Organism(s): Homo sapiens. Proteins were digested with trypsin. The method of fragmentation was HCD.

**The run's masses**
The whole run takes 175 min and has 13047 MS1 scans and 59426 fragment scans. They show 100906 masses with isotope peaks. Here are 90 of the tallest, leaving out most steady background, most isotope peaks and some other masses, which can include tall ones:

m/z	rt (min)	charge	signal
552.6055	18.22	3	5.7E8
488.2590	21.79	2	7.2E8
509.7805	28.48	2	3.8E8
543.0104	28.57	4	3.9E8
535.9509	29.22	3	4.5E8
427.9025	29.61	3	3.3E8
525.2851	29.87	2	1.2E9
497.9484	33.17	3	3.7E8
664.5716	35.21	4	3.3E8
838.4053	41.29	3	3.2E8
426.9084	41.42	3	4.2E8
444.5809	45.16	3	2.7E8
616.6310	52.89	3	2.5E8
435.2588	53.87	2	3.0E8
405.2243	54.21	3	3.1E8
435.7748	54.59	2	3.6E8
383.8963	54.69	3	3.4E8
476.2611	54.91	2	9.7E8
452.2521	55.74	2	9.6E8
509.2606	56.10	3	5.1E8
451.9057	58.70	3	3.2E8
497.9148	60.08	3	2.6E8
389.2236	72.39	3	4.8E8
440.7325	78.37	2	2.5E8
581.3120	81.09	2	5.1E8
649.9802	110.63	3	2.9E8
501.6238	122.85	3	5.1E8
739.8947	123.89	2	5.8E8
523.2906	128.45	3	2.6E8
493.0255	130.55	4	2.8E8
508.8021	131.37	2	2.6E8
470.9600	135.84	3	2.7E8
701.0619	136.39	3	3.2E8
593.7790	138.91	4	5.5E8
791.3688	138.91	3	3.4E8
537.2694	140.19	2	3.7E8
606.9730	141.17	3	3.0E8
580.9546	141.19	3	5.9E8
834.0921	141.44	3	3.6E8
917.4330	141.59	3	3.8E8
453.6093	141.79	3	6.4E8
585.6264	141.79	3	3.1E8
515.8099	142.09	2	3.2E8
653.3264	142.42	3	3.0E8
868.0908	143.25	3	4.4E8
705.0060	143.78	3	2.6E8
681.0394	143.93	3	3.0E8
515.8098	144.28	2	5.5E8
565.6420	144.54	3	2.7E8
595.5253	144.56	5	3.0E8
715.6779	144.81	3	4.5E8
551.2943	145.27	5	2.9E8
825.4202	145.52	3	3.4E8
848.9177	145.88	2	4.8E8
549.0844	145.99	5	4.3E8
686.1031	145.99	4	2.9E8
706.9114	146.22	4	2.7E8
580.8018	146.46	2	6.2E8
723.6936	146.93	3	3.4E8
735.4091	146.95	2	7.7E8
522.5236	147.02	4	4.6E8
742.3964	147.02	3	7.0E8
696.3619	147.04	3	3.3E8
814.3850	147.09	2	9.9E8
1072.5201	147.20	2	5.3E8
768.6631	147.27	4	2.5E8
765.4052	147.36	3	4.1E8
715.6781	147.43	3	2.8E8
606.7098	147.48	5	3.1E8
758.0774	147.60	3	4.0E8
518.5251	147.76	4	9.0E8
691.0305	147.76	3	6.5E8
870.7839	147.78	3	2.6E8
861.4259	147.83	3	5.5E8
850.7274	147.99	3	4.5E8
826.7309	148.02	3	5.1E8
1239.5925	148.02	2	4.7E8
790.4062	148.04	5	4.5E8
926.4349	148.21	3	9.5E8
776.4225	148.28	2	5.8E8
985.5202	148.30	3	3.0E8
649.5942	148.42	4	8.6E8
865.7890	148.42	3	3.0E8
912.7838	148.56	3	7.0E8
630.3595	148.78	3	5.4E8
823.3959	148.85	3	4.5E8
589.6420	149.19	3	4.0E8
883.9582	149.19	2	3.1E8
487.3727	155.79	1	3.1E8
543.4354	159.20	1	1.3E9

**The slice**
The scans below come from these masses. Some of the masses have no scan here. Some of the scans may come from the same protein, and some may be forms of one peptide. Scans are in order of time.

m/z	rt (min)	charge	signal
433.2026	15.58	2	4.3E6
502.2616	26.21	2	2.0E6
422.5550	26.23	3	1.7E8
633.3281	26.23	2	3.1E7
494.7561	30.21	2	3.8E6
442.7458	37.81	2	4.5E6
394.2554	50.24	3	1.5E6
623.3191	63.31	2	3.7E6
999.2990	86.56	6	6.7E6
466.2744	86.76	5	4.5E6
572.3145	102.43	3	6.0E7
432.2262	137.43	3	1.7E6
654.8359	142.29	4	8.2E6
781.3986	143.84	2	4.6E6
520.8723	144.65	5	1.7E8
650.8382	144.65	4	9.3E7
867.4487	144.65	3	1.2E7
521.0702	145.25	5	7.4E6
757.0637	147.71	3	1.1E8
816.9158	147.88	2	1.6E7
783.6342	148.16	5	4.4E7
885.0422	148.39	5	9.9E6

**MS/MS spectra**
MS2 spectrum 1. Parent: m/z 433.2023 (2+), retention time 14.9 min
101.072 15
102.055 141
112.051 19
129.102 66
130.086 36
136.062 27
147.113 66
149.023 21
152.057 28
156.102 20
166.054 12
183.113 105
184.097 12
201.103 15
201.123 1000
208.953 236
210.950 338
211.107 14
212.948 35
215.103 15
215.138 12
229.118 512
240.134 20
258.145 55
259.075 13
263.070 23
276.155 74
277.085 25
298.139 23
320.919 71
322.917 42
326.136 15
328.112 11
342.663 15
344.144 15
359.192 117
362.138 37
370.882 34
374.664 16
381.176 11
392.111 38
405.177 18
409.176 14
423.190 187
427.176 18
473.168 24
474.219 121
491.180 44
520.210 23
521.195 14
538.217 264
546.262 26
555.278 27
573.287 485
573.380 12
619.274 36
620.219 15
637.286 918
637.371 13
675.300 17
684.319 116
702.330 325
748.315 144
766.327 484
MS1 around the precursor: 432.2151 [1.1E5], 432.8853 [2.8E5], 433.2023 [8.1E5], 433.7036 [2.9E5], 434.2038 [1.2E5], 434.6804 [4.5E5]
Ion assignments: y1 +K 147.113 | y2 +E 276.155 | y3 +M[Oxidation] 423.190 | y4 +D 538.217 | y5 +V 637.286 | y6 +E 766.327 | b2 +VE 229.118 | y1-18 129.102 | y1-17 130.086 | y2-18 258.145 | y3-64 359.192 | y3-18 405.177 | y4-64 474.219 | y4-18 520.210 | y4-17 521.195 | y5-64 573.287 | y5-18 619.274 | y6-64 702.330 | y6-18 748.315 | y6-18^2 374.664 | b2-18 211.107 | a2 201.123 | internal VD 215.103 | internal M[Oxidation]E-18 259.075 | internal DM[Oxidation] 263.070 | internal M[Oxidation]E 277.085 | internal EVD-18 326.136 | internal EVD 344.144 | internal VDM[Oxidation] 362.138 | internal DM[Oxidation]E 392.111 | internal EVDM[Oxidation] 491.180 | E immonium 102.055
Ranked matches: {"VEVDM[Oxidation]EK": 0.99}

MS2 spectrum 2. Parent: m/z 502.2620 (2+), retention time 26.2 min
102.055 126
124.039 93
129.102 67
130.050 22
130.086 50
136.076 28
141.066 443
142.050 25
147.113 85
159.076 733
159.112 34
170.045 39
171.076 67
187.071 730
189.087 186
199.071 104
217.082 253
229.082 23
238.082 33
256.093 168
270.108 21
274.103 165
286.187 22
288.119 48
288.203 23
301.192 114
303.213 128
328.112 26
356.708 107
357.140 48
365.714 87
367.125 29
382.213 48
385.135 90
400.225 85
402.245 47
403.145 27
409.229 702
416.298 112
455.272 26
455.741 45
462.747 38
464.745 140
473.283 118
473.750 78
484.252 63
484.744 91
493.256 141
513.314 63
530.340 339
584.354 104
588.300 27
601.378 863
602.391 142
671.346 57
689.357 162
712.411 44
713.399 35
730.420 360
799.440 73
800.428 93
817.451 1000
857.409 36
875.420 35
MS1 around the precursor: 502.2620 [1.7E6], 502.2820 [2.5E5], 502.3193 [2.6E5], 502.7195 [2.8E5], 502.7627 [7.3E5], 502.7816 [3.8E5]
Ion assignments: y1 +K 147.113 | y2 +R 303.213 | y3 +I 416.298 | y4 +N 530.340 | y5 +A 601.378 | y5^2 301.192 | y6 +E 730.420 | y6^2 365.714 | y7 +S 817.451 | y7^2 409.229 | y8^2 +E 473.750 | b2 +GE 187.071 | b3 +S 274.103 | b4 +E 403.145 | b8 857.409 | y1-18 129.102 | y1-17 130.086 | y2-17 286.187 | y4-17 513.314 | y5-17 584.354 | y6-18 712.411 | y6-17 713.399 | y6-18^2 356.708 | y7-18 799.440 | y7-17 800.428 | y7-18^2 400.225 | y8-18^2 464.745 | b3-18 256.093 | b4-18 385.135 | a2 159.076 | precursor-18^2 493.256 | internal ES-28 189.087 | internal ES-18 199.071 | internal ES 217.082 | internal SEA-18 270.108 | internal SEA 288.119 | internal ANIR 455.272 | E immonium 102.055
Ranked matches: {"GESEANIRK": 0.99}

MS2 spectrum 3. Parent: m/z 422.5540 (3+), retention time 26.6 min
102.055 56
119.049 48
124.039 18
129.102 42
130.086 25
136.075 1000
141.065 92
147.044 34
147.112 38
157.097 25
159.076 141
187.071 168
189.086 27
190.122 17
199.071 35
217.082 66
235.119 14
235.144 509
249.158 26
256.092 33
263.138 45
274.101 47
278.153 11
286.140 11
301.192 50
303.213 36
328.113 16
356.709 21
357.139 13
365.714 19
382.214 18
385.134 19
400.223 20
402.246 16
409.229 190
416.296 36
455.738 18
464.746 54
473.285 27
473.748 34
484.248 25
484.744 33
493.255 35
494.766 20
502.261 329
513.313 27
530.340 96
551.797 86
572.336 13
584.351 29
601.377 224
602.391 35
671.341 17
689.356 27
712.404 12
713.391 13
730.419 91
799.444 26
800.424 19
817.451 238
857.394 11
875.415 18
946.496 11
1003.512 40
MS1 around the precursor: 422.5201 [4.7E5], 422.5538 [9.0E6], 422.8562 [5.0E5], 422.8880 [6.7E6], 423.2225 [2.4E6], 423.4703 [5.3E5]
Relative to scan 2, this peptide measures about 262.13 Da heavier. The two peak together, so the shorter may have broken off the longer in the ion source. Shared peaks include that scan's y4, y5, y5^2, y6, y6^2, y7, y7^2 and y8^2.
Ion assignments: y1 +K 147.112 | y2 +R 303.213 | y3 +I 416.296 | y4 +N 530.340 | y5 +A 601.377 | y5^2 301.192 | y6 +E 730.419 | y6^2 365.714 | y7 +S 817.451 | y7^2 409.229 | y8 +E 946.496 | y8^2 473.748 | y9 +G 1003.512 | y9^2 502.261 | y10^2 +V 551.797 | b2 +YV 263.138 | y1-18 129.102 | y1-17 130.086 | y4-17 513.313 | y5-17 584.351 | y6-18 712.404 | y6-17 713.391 | y6-18^2 356.709 | y7-18 799.444 | y7-17 800.424 | y7-18^2 400.223 | y8-18^2 464.746 | y9-18^2 493.255 | a2 235.144 | internal VG 157.097 | internal GE-28 159.076 | internal GE 187.071 | internal ES-28 189.086 | internal ES-18 199.071 | internal ES 217.082 | internal GES-18 256.092 | internal GES 274.101 | internal VGE 286.140 | E immonium 102.055 | Y immonium 136.075
Ranked matches: {"YVGESEANIRK": 0.99}

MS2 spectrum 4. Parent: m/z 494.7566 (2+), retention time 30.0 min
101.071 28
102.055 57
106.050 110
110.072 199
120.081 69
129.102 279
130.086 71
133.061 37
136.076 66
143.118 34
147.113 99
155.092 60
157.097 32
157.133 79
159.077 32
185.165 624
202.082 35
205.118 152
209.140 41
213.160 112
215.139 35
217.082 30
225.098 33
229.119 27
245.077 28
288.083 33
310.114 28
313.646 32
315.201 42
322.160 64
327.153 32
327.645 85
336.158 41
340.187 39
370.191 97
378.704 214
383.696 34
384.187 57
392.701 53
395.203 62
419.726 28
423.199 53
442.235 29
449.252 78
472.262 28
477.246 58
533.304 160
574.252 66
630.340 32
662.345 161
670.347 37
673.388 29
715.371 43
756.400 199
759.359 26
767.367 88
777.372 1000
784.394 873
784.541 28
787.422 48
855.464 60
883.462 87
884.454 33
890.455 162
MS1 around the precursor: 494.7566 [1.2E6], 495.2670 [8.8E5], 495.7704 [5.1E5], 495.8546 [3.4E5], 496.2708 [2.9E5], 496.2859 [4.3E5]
Ion assignments: y1 +S 106.050 | y2 +V 205.118 | y7 787.422 | b2 +NS 202.082 | b5 +DRT 574.252 | b6^2 +P 336.158 | b7 +L 784.394 | b7^2 392.701 | b8 +V 883.462 | b8^2 442.235 | b6-18^2 327.153 | b6-17^2 327.645 | b7-17 767.367 | b7-18^2 383.696 | b7-17^2 384.187 | a7 756.400 | a8 855.464
Ranked matches: {"NSDRTPLVS": 0.95}

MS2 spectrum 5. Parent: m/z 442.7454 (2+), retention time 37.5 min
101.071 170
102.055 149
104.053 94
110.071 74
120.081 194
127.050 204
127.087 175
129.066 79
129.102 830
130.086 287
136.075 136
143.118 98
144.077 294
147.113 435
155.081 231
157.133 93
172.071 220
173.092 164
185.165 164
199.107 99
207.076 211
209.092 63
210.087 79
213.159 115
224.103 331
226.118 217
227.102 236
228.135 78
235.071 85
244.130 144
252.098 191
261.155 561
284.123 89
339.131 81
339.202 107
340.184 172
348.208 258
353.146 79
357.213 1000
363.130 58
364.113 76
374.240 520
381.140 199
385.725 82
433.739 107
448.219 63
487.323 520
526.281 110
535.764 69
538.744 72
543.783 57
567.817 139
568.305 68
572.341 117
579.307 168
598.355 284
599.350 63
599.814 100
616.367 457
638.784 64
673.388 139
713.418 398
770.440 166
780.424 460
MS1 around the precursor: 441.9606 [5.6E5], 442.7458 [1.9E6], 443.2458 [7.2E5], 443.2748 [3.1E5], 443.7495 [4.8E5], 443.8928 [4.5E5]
Ion assignments: y1 +K 147.113 | y2 +N 261.155 | y3 +L 374.240 | y4 +I 487.323 | y5 +E 616.367 | y6 +P 713.418 | y6^2 357.213 | y7 +G 770.440 | y7^2 385.725 | b2 +NG 172.071 | y1-18 129.102 | y1-17 130.086 | y2-17 244.130 | y5-18 598.355 | y6-18^2 348.208 | b3-17 252.098 | b4-17 381.140 | a2 144.077 | precursor-18^2 433.739 | internal GP-28 127.087 | internal GP 155.081 | internal PE-28 199.107 | internal PE-18 209.092 | internal PE 227.102 | internal LN 228.135 | internal GPE 284.123 | internal PEI 340.184 | E immonium 102.055
Ranked matches: {"NGPEILNK": 0.99}

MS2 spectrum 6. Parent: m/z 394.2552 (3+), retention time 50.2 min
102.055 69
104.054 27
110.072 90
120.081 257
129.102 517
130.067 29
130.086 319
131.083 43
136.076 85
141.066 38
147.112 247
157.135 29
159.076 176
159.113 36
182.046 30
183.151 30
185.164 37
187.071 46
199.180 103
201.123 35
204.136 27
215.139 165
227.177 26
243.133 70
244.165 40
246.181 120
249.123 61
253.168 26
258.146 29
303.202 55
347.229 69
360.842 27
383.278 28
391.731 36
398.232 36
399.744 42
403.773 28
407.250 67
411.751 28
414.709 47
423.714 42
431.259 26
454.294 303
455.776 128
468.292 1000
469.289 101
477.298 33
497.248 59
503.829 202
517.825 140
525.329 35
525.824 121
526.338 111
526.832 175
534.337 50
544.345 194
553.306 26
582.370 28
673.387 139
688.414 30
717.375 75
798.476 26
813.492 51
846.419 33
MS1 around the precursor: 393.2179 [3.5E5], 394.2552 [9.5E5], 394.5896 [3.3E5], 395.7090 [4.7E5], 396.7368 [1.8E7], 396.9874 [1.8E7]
Ion assignments: y1 +K 147.112 | y2 +V 246.181 | y7 798.476 | y7^2 399.744 | y9^2 +LR 534.337 | b2 +LL 227.177 | b3 +R 383.278 | b6^2 +PGR 347.229 | b7^2 +L 403.773 | b8^2 +E 468.292 | b9^2 +V 517.825 | y1-18 129.102 | y1-17 130.086 | y9-18^2 525.329 | y9-17^2 525.824 | a2 199.180 | internal PGRLE 553.306 | E immonium 102.055
Ranked matches: {"LLRPGRLEVK": 0.99}

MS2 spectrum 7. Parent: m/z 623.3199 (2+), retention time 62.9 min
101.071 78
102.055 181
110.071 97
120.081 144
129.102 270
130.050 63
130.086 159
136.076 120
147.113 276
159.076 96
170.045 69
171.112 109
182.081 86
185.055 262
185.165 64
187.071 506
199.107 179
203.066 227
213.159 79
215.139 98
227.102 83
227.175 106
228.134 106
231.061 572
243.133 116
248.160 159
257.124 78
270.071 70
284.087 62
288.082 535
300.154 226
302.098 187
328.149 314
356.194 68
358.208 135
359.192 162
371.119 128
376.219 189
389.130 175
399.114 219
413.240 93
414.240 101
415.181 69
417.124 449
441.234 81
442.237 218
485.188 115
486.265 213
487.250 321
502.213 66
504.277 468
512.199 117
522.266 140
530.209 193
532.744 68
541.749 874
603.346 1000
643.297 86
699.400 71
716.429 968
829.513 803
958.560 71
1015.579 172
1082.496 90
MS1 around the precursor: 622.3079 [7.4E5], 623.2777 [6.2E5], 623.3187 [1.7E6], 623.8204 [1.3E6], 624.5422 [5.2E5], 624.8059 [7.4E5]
Ion assignments: y1 +K 147.113 | y2 +T 248.160 | y3 +Q 376.219 | y4 +Q 504.277 | y5 +V 603.346 | y6 +L 716.429 | y7 +L 829.513 | y8 +E 958.560 | y9 +G 1015.579 | b2 +DD 231.061 | b3 +G 288.082 | b4 +E 417.124 | b5 +L 530.209 | b6 +L 643.297 | y1-18 129.102 | y1-17 130.086 | y3-18 358.208 | y3-17 359.192 | y4-18 486.265 | y4-17 487.250 | y6-17 699.400 | b3-18 270.071 | b4-18 399.114 | b5-18 512.199 | b10-17 1082.496 | a2 203.066 | a4 389.130 | a5 502.213 | internal GE-28 159.076 | internal LV-28 185.165 | internal GE 187.071 | internal LV 213.159 | internal EL-28 215.139 | internal LL 227.175 | internal VQ 228.134 | internal EL 243.133 | internal QQ 257.124 | internal DGE-18 284.087 | internal GEL 300.154 | internal DGE 302.098 | internal VQQ 356.194 | internal GELL 413.240 | internal DGEL 415.181 | Q immonium 101.071 | E immonium 102.055
Ranked matches: {"DDGELLVQQTK": 0.99}

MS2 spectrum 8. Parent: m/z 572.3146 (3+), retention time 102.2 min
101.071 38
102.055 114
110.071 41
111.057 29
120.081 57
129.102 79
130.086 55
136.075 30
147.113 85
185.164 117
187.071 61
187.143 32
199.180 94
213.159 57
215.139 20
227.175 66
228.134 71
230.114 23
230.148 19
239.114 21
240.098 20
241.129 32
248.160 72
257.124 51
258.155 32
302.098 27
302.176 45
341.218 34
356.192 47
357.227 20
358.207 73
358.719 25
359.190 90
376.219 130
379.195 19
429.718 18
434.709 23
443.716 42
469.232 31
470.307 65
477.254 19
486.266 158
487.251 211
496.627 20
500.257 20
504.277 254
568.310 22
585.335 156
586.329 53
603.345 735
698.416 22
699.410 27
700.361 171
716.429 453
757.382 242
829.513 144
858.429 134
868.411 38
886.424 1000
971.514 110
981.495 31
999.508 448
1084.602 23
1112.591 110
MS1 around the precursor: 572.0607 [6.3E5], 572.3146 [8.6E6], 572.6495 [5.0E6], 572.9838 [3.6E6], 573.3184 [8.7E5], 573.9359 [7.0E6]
Relative to scan 7, the neutral mass is about 469.30 Da heavier. Shared peaks include that scan's y1, y2, y3, y4, y5, y6 and y7. Shifted by that mass: scan 7's b2 to 700.361 (b6 here), b3 to 757.382 (b7 here), b4 to 886.424 (b8 here), b5 to 999.508 (b9 here), b6 to 1112.591 (b10 here).
Ion assignments: y1 +K 147.113 | y2 +T 248.160 | y3 +Q 376.219 | y4 +Q 504.277 | y5 +V 603.345 | y5^2 302.176 | y6 +L 716.429 | y6^2 358.719 | y7 +L 829.513 | b2 +TR 258.155 | b3 +V 357.227 | b4 +L 470.307 | b5 +D 585.335 | b6 +D 700.361 | b7 +G 757.382 | b7^2 379.195 | b8 +E 886.424 | b8^2 443.716 | b9 +L 999.508 | b9^2 500.257 | b10 +L 1112.591 | y1-18 129.102 | y1-17 130.086 | y2-18 230.148 | y3-18 358.207 | y3-17 359.190 | y4-18 486.266 | y4-17 487.251 | y6-18 698.416 | b2-17 241.129 | b5-17 568.310 | b8-18 868.411 | b8-18^2 434.709 | b9-18 981.495 | a8 858.429 | a9 971.514 | a10 1084.602 | internal VL-28 185.164 | internal GE 187.071 | internal LL-28 199.180 | internal VL 213.159 | internal LL 227.175 | internal VQ 228.134 | internal QT 230.114 | internal QQ 257.124 | internal DGE 302.098 | internal LVQ 341.218 | internal VQQ 356.192 | Q immonium 101.071 | E immonium 102.055
Ranked matches: {"TRVLDDGELLVQQTK": 0.99}

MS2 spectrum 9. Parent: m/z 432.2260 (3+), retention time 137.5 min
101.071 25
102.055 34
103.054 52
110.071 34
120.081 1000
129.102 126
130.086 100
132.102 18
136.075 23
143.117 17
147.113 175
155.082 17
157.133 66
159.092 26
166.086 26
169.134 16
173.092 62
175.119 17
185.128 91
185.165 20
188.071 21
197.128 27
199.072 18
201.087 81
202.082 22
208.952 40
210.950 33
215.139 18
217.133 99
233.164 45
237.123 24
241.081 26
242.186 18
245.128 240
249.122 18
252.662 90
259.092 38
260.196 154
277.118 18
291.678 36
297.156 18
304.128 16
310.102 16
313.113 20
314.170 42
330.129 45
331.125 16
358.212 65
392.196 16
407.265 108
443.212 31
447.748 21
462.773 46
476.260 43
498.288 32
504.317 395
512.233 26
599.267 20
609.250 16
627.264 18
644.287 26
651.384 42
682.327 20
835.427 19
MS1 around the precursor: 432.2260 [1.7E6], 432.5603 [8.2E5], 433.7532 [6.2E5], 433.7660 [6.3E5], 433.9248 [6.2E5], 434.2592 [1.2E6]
Ion assignments: y1 +K 147.113 | y2 +I 260.196 | y3 +F 407.265 | y4 +P 504.317 | y4^2 252.662 | y5 +F 651.384 | b2 +IA 185.128 | b3 +E 314.170 | b4 +E 443.212 | b6 +SN 644.287 | y1-18 129.102 | y1-17 130.086 | y2-18 242.186 | y7-17 835.427 | b5-18 512.233 | b6-17 627.264 | a2 157.133 | internal AE-28 173.092 | internal AE 201.087 | internal SN 202.082 | internal FP-28 217.133 | internal EE-18 241.081 | internal FP 245.128 | internal EE 259.092 | internal ESN-18 313.113 | internal AEE 330.129 | internal ESN 331.125 | internal PFI 358.212 | internal FPF 392.196 | E immonium 102.055 | F immonium 120.081
Ranked matches: {"IAEESNFPFIK": 0.99}

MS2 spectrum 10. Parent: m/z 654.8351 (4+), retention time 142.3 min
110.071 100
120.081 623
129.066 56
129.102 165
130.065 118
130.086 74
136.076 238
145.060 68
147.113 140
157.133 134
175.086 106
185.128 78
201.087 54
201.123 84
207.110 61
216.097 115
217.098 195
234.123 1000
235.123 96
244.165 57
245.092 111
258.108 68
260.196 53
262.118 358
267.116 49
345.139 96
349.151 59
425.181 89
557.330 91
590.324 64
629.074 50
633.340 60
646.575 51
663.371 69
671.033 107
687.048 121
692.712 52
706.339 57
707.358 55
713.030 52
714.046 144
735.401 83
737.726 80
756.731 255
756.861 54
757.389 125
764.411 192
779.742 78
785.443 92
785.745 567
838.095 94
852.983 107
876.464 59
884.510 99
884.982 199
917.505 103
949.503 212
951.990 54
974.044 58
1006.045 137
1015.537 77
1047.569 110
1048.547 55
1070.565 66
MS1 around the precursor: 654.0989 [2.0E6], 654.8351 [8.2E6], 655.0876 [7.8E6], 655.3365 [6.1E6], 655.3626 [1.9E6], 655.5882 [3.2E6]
Ion assignments: y1 +K 147.113 | y2 +I 260.196 | y16^2 884.982 | y16^3 590.324 | y17^2 +E 949.503 | y17^3 633.340 | y18^2 +L 1006.045 | y18^3 671.033 | y19^2 +E 1070.565 | y19^3 714.046 | y20^3 +A 737.726 | y21^3 +G 756.731 | y22^3 +S 785.745 | b2 +NF 262.118 | b3 +S 349.151 | y1-18 129.102 | y1-17 130.086 | y16-64^2 852.983 | y16-17^2 876.464 | y17-64^2 917.505 | y18-64^2 974.044 | b2-17 245.092 | a2 234.123 | internal GA 129.066 | internal SG 145.060 | internal AE 201.087 | internal QS 216.097 | internal GAE 258.108 | internal SGAE 345.139 | H immonium 110.071 | F immonium 120.081
Ranked matches: {"NFSGAELEGLVRAAQSTAM[Oxidation]NRHIK": 0.90}

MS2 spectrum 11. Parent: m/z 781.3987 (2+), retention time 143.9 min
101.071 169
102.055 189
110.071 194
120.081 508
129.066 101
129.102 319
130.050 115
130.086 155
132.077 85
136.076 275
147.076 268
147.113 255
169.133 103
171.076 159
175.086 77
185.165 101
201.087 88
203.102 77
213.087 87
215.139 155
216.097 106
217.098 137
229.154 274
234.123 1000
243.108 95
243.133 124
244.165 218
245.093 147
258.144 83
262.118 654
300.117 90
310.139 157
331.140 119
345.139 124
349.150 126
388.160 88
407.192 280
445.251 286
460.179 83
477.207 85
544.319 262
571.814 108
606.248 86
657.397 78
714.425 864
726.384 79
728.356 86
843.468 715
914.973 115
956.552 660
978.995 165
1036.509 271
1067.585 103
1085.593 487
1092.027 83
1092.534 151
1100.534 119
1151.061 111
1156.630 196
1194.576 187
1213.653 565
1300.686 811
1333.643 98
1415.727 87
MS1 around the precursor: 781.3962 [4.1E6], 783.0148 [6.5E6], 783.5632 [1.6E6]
Ion assignments: y1 +Q 147.076 | y4 +RAA 445.251 | y5 +V 544.319 | y6 +L 657.397 | y7 +G 714.425 | y8 +E 843.468 | y9 +L 956.552 | y10 +E 1085.593 | y11 +A 1156.630 | y12 +G 1213.653 | y13 +S 1300.686 | b2 +NF 262.118 | b3 +S 349.150 | b5 +GA 477.207 | b6 +E 606.248 | b14 1415.727 | y1-18 129.066 | y1-17 130.050 | y2-17 201.087 | y10-18 1067.585 | b2-17 245.093 | b3-18 331.140 | b4-18 388.160 | b5-17 460.179 | b11-17 1100.534 | a2 234.123 | internal EL-28 215.139 | internal SGA 216.097 | internal EL 243.133 | internal SGAE 345.139 | Q immonium 101.071 | E immonium 102.055 | F immonium 120.081
Ranked matches: {"NFSGAELEGLVRAAQ": 0.99}

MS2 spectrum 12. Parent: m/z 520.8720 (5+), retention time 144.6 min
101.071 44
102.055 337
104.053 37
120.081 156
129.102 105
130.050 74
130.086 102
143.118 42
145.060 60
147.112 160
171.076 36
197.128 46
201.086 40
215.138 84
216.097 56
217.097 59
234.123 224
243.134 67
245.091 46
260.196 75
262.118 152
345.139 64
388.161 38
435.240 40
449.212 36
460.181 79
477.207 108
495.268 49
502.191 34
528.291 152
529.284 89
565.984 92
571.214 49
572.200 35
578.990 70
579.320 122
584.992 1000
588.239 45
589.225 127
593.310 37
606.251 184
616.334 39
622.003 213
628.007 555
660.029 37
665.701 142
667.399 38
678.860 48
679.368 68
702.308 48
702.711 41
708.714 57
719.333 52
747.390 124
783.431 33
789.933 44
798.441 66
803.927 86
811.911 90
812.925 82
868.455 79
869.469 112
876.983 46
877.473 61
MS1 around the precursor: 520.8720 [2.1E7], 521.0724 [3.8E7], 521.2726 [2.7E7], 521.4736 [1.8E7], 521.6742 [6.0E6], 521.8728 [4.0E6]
Against scan 10, this peptide measures about 15.99 Da lighter. Recurring here: that scan's b2, y1 and y2. Shifted by that mass, divided by the ion's charge: that scan's y16^2 to 876.983, y16^3 to 584.992, y17^3 to 628.007, y18^3 to 665.701, y19^3 to 708.714.
Ion assignments: y1 +K 147.112 | y2 +I 260.196 | y5 +NRH 667.399 | y6 +M 798.441 | y7 +A 869.469 | y7^2 435.240 | y9^2 +ST 529.284 | y10^2 +Q 593.310 | y13^3 +RAA 495.268 | y14^3 +V 528.291 | y15^3 +L 565.984 | y16^2 +G 876.983 | y16^3 584.992 | y17^3 +E 628.007 | y18^3 +L 665.701 | y19^3 +E 708.714 | b2 +NF 262.118 | b5 +SGA 477.207 | b6 +E 606.251 | b7 +L 719.333 | y1-18 129.102 | y1-17 130.086 | b2-17 245.091 | b4-18 388.161 | b5-17 460.181 | b6-18 588.239 | b6-17 589.225 | b7-17 702.308 | a2 234.123 | a5 449.212 | internal SG 145.060 | internal AE 201.086 | internal EL-28 215.138 | internal QS 216.097 | internal EL 243.134 | internal SGAE 345.139 | Q immonium 101.071 | E immonium 102.055 | M immonium 104.053 | F immonium 120.081
Ranked matches: {"NFSGAELEGLVRAAQSTAMNRHIK": 0.99}

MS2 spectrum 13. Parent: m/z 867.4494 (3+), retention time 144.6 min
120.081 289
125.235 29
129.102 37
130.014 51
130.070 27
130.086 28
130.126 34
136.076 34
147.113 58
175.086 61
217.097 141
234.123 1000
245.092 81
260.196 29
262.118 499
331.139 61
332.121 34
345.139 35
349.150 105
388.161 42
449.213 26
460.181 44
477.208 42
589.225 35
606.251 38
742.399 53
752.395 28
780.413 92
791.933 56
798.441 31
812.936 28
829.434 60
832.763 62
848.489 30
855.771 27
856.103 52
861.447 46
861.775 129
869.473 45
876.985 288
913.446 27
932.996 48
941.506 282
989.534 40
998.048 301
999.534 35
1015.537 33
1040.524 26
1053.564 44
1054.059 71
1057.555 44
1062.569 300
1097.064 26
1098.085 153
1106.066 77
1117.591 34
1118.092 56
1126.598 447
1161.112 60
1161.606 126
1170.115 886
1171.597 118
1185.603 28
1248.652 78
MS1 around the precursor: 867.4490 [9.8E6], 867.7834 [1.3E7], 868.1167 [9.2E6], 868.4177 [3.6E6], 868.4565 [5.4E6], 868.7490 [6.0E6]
Same neutral mass as scan 12, in a different charge state and at about the same time. The peaks in common include scan 12's b2, b5, b6, y1, y2, y6, y7 and y16^2.
Ion assignments: y1 +K 147.113 | y2 +I 260.196 | y6 798.441 | y7 +A 869.473 | y9 +ST 1057.555 | y10 +Q 1185.603 | y13^2 +RAA 742.399 | y14^2 +V 791.933 | y16^2 +GL 876.985 | y17^2 +E 941.506 | y18^2 +L 998.048 | y19^2 +E 1062.569 | y20^2 +A 1098.085 | y21^2 +G 1126.598 | y22^2 +S 1170.115 | y22^3 780.413 | y23^3 +F 829.434 | b2 +NF 262.118 | b3 +S 349.150 | b5 +GA 477.208 | b6 +E 606.251 | y1-18 129.102 | y1-17 130.086 | y9-17 1040.524 | y17-17^2 932.996 | y18-17^2 989.534 | y19-18^2 1053.564 | y19-17^2 1054.059 | y21-18^2 1117.591 | y21-17^2 1118.092 | y22-18^2 1161.112 | y22-17^2 1161.606 | b2-17 245.092 | b3-18 331.139 | b3-17 332.121 | b4-18 388.161 | b5-17 460.181 | b6-17 589.225 | a2 234.123 | a5 449.213 | precursor-18^3 861.447 | precursor-17^3 861.775 | internal SGAE 345.139 | F immonium 120.081
Ranked matches: {"NFSGAELEGLVRAAQSTAMNRHIK": 0.99}

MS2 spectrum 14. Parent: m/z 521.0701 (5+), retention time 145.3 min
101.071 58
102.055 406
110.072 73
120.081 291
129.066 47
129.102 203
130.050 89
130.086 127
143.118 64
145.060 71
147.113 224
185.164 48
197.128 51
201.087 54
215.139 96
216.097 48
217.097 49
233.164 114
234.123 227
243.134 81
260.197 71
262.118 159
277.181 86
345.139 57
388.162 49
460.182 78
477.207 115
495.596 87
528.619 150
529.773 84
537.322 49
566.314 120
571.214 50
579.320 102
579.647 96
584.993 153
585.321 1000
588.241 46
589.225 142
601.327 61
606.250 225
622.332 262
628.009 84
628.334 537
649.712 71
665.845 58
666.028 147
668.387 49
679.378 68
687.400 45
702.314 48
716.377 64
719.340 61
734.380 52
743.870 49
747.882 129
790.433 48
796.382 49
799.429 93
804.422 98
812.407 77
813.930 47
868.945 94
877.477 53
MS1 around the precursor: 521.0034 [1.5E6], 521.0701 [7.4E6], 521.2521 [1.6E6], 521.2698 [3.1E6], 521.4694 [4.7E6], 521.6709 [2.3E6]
Against scan 13, the neutral mass is about 0.99 Da heavier. The peaks in common include that scan's b2, b5, b6, y1 and y2. Shifted by that mass, divided by the ion's charge: scan 13's y6 to 799.429, y16^2 to 877.477.
Ion assignments: y1 +K 147.113 | y2 +I 260.197 | y4^2 +RH 277.181 | y5 +N[Deamidated] 668.387 | y6 +M 799.429 | y9^2 +STA 529.773 | y13^3 495.596 | y14^3 +V 528.619 | y15^3 +L 566.314 | y16^2 +G 877.477 | y16^3 585.321 | y17^3 +E 628.334 | y18^3 +L 666.028 | b2 +NF 262.118 | b5 +SGA 477.207 | b6 +E 606.250 | b7 +L 719.340 | y1-18 129.102 | y1-17 130.086 | y13-17^2 734.380 | b4-18 388.162 | b5-17 460.182 | b6-18 588.241 | b6-17 589.225 | b7-17 702.314 | a2 234.123 | internal GA 129.066 | internal SG 145.060 | internal AE 201.087 | internal EL-28 215.139 | internal QS 216.097 | internal EL 243.134 | internal SGAE 345.139 | Q immonium 101.071 | E immonium 102.055 | H immonium 110.072 | F immonium 120.081
Ranked matches: {"NFSGAELEGLVRAAQSTAMN[Deamidated]RHIK": 0.85, "NFSGAELEGLVRAAQSTAMNR[Deamidated]HIK": 0.10}
The site of the modification is ambiguous.

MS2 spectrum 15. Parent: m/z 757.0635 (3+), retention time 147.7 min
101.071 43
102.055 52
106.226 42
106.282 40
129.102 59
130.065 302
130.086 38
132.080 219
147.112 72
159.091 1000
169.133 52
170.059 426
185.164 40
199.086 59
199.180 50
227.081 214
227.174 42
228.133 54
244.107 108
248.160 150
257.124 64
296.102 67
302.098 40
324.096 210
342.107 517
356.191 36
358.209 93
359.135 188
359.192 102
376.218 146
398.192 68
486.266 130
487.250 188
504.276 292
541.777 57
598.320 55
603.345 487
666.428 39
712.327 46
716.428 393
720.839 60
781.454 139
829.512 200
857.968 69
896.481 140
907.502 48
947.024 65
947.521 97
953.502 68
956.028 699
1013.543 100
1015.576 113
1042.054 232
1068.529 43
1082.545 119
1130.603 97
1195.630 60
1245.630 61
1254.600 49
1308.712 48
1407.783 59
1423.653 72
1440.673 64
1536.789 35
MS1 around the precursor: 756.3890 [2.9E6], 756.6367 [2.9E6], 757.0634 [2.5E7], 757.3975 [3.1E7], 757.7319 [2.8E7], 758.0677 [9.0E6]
Against scan 8, the neutral mass is about 554.25 Da heavier. Shared peaks include that scan's y1, y2, y3, y4, y5, y6 and y7. Moved by the same mass, divided by the ion's charge: scan 8's b6 to 1254.600 (b11 here), b8 to 1440.673 (b13 here), b8^2 to 720.839 (b13^2 here).
Ion assignments: y1 +K 147.112 | y2 +T 248.160 | y3 +Q 376.218 | y4 +Q 504.276 | y5 +V 603.345 | y6 +L 716.428 | y7 +L 829.512 | y9 +GE 1015.576 | y10 +D 1130.603 | y11 +D 1245.630 | y15^2 857.968 | y16^2 +V 907.502 | y17^2 +P 956.028 | y18^2 +D 1013.543 | y19^2 +G 1042.054 | b2 +WG 244.107 | b3 +D 359.135 | b11 1254.600 | b13 +GE 1440.673 | b13^2 720.839 | y1-18 129.102 | y1-17 130.086 | y3-18 358.209 | y3-17 359.192 | y4-18 486.266 | y4-17 487.250 | y17-18^2 947.024 | y17-17^2 947.521 | b7-17^2 398.192 | b13-17 1423.653 | b13-17^2 712.327 | internal LL-28 199.180 | internal LL 227.174 | internal VQ 228.133 | internal QQ 257.124 | internal DGE 302.098 | internal VQQ 356.191 | internal PVTRVL 666.428 | Q immonium 101.071 | E immonium 102.055 | W immonium 159.091
Ranked matches: {"WGDPVTRVLDDGELLVQQTK": 0.99}

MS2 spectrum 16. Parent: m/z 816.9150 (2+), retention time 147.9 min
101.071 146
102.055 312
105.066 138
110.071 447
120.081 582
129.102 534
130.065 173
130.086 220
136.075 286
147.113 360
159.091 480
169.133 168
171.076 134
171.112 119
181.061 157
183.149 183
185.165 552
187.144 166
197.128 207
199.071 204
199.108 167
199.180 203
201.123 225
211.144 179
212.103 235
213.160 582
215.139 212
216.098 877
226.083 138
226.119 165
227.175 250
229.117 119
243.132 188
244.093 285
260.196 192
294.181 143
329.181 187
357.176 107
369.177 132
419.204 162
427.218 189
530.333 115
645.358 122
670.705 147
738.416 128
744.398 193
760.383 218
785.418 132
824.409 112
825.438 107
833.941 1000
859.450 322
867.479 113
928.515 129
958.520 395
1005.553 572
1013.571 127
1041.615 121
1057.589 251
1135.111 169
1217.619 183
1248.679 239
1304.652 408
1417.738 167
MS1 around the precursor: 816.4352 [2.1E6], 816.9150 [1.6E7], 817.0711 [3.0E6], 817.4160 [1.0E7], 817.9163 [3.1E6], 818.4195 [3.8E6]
Ion assignments: y4 530.333 | y5 +D 645.358 | y6 +D 760.383 | y7 +V 859.450 | y8 +V 958.520 | y9 +V 1057.589 | y10 +C[Carbamidomethyl] 1217.619 | y11 +S 1304.652 | y12 +L 1417.738 | b2 +SQ 216.098 | b3 +L 329.181 | b2-17 199.071 | Q immonium 101.071 | E immonium 102.055
Ranked matches: {"SQLSC[Carbamidomethyl]VVVDDIERL": 0.99}

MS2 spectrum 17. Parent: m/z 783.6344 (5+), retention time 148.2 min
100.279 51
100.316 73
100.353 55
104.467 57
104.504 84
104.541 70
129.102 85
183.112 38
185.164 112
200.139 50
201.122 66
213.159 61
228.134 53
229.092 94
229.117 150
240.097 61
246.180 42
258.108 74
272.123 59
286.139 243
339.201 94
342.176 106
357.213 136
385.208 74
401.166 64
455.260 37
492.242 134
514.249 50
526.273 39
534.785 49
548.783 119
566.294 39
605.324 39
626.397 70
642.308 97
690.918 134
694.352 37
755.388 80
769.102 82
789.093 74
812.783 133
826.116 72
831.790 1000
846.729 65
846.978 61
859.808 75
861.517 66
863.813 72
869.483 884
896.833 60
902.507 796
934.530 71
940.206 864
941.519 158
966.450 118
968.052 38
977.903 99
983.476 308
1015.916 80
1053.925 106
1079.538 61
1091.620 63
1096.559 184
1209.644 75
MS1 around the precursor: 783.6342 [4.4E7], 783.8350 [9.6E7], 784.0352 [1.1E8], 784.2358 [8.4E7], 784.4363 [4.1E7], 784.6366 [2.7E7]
Ion assignments: y2 +VK 246.180 | y11^2 626.397 | y12^2 +E 690.918 | y15^2 +LID 861.517 | y20^3 769.102 | y21^3 +M 812.783 | y22^3 +G 831.790 | y23^3 +I 869.483 | y24^3 +V 902.507 | y25^3 +L 940.206 | y26^3 +I 977.903 | y27^3 +N 1015.916 | y28^3 +N 1053.925 | y29^3 +L 1091.620 | b2 +ID 229.117 | b3 +G 286.139 | b4 +V 385.208 | b5 +E 514.249 | b6 +Q 642.308 | b7 +L 755.388 | b9 +NN 983.476 | b10 +I 1096.559 | b11 +L 1209.644 | y1-18 129.102 | y3-18 357.213 | b9-17 966.450 | b10-17 1079.538 | a2 201.122 | internal LV-28 185.164 | internal LN-28 200.139 | internal LV 213.159 | internal LN 228.134 | internal NN 229.092 | internal EQ-18 240.097 | internal EQ 258.108 | internal DGV 272.123 | internal LNN 342.176 | internal DGVE 401.166 | internal LNNI 455.260
Ranked matches: {"IDGVEQLNNILVIGMTNRPDLIDEALLRPGRLEVK": 0.99}

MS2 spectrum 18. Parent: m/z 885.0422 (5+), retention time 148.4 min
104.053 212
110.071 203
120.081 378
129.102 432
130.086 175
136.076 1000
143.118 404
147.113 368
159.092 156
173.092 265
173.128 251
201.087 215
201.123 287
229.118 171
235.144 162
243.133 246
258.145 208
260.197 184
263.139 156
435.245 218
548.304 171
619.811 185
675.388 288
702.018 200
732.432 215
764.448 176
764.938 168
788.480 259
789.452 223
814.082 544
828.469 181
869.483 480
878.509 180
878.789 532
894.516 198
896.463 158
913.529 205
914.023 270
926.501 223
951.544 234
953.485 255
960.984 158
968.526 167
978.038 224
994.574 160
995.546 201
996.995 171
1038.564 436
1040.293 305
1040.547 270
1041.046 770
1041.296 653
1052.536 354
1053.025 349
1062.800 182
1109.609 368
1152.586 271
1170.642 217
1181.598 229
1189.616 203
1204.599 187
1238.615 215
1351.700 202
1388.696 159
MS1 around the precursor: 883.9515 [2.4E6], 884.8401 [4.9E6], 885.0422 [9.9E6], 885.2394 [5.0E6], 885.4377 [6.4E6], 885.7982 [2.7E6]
Ion assignments: y1 +K 147.113 | y2 +I 260.197 | y6 675.388 | y7 +I 788.480 | y8 +Y 951.544 | y9 +S 1038.564 | y10 +A 1109.609 | b2 +AE 201.087 | b11 1204.599 | y1-18 129.102 | y1-17 130.086 | a2 173.092 | M immonium 104.053 | F immonium 120.081 | Y immonium 136.076
Ranked matches: {"AESLQVTRGDFLASLENDIKPAFGTNQEDYASYIMNGIIK isolated at M+2": 0.80}

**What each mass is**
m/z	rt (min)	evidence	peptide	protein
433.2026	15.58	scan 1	VEVDM[Oxidation]EK	NSF (or a close relative)
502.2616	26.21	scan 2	GESEANIRK	NSF
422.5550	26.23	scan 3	YVGESEANIRK	NSF
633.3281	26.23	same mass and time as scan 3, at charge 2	YVGESEANIRK	NSF
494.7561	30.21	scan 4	NSDRTPLVS	NSF
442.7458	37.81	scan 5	NGPEILNK	NSF
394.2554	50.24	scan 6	LLRPGRLEVK	NSF
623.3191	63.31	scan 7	DDGELLVQQTK	NSF
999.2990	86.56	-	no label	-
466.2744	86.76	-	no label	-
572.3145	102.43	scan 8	TRVLDDGELLVQQTK	NSF
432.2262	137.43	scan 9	IAEESNFPFIK	NSF
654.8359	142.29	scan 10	NFSGAELEGLVRAAQSTAM[Oxidation]NRHIK	NSF
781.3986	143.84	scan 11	NFSGAELEGLVRAAQ	NSF
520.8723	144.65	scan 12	NFSGAELEGLVRAAQSTAMNRHIK	NSF
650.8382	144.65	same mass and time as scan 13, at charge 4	NFSGAELEGLVRAAQSTAMNRHIK	NSF
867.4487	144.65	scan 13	NFSGAELEGLVRAAQSTAMNRHIK	NSF
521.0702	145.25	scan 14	NFSGAELEGLVRAAQSTAMN[Deamidated]RHIK (site uncertain)	NSF
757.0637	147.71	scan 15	WGDPVTRVLDDGELLVQQTK	NSF
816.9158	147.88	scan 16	SQLSC[Carbamidomethyl]VVVDDIERL	NSF
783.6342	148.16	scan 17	IDGVEQLNNILVIGMTNRPDLIDEALLRPGRLEVK	NSF
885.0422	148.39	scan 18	AESLQVTRGDFLASLENDIKPAFGTNQEDYASYIMNGIIK isolated at M+2 (uncertain)	NSF, if the peptide is right

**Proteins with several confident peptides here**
- Scans 1, 2, 3, 4, 5, 6, 7, 8, 9, 10, 11, 12, 13, 14, 15, 16 and 17: 14 peptides of Vesicle-fusing ATPase (NSF, P46459). These scans cover residues 286-304, 358-392, 435-458, 463-469, 510-538, 556-566 and 595-608 of its 744 residues. 1 of the peptides could also come from a close relative. Scan 18 may belong here too.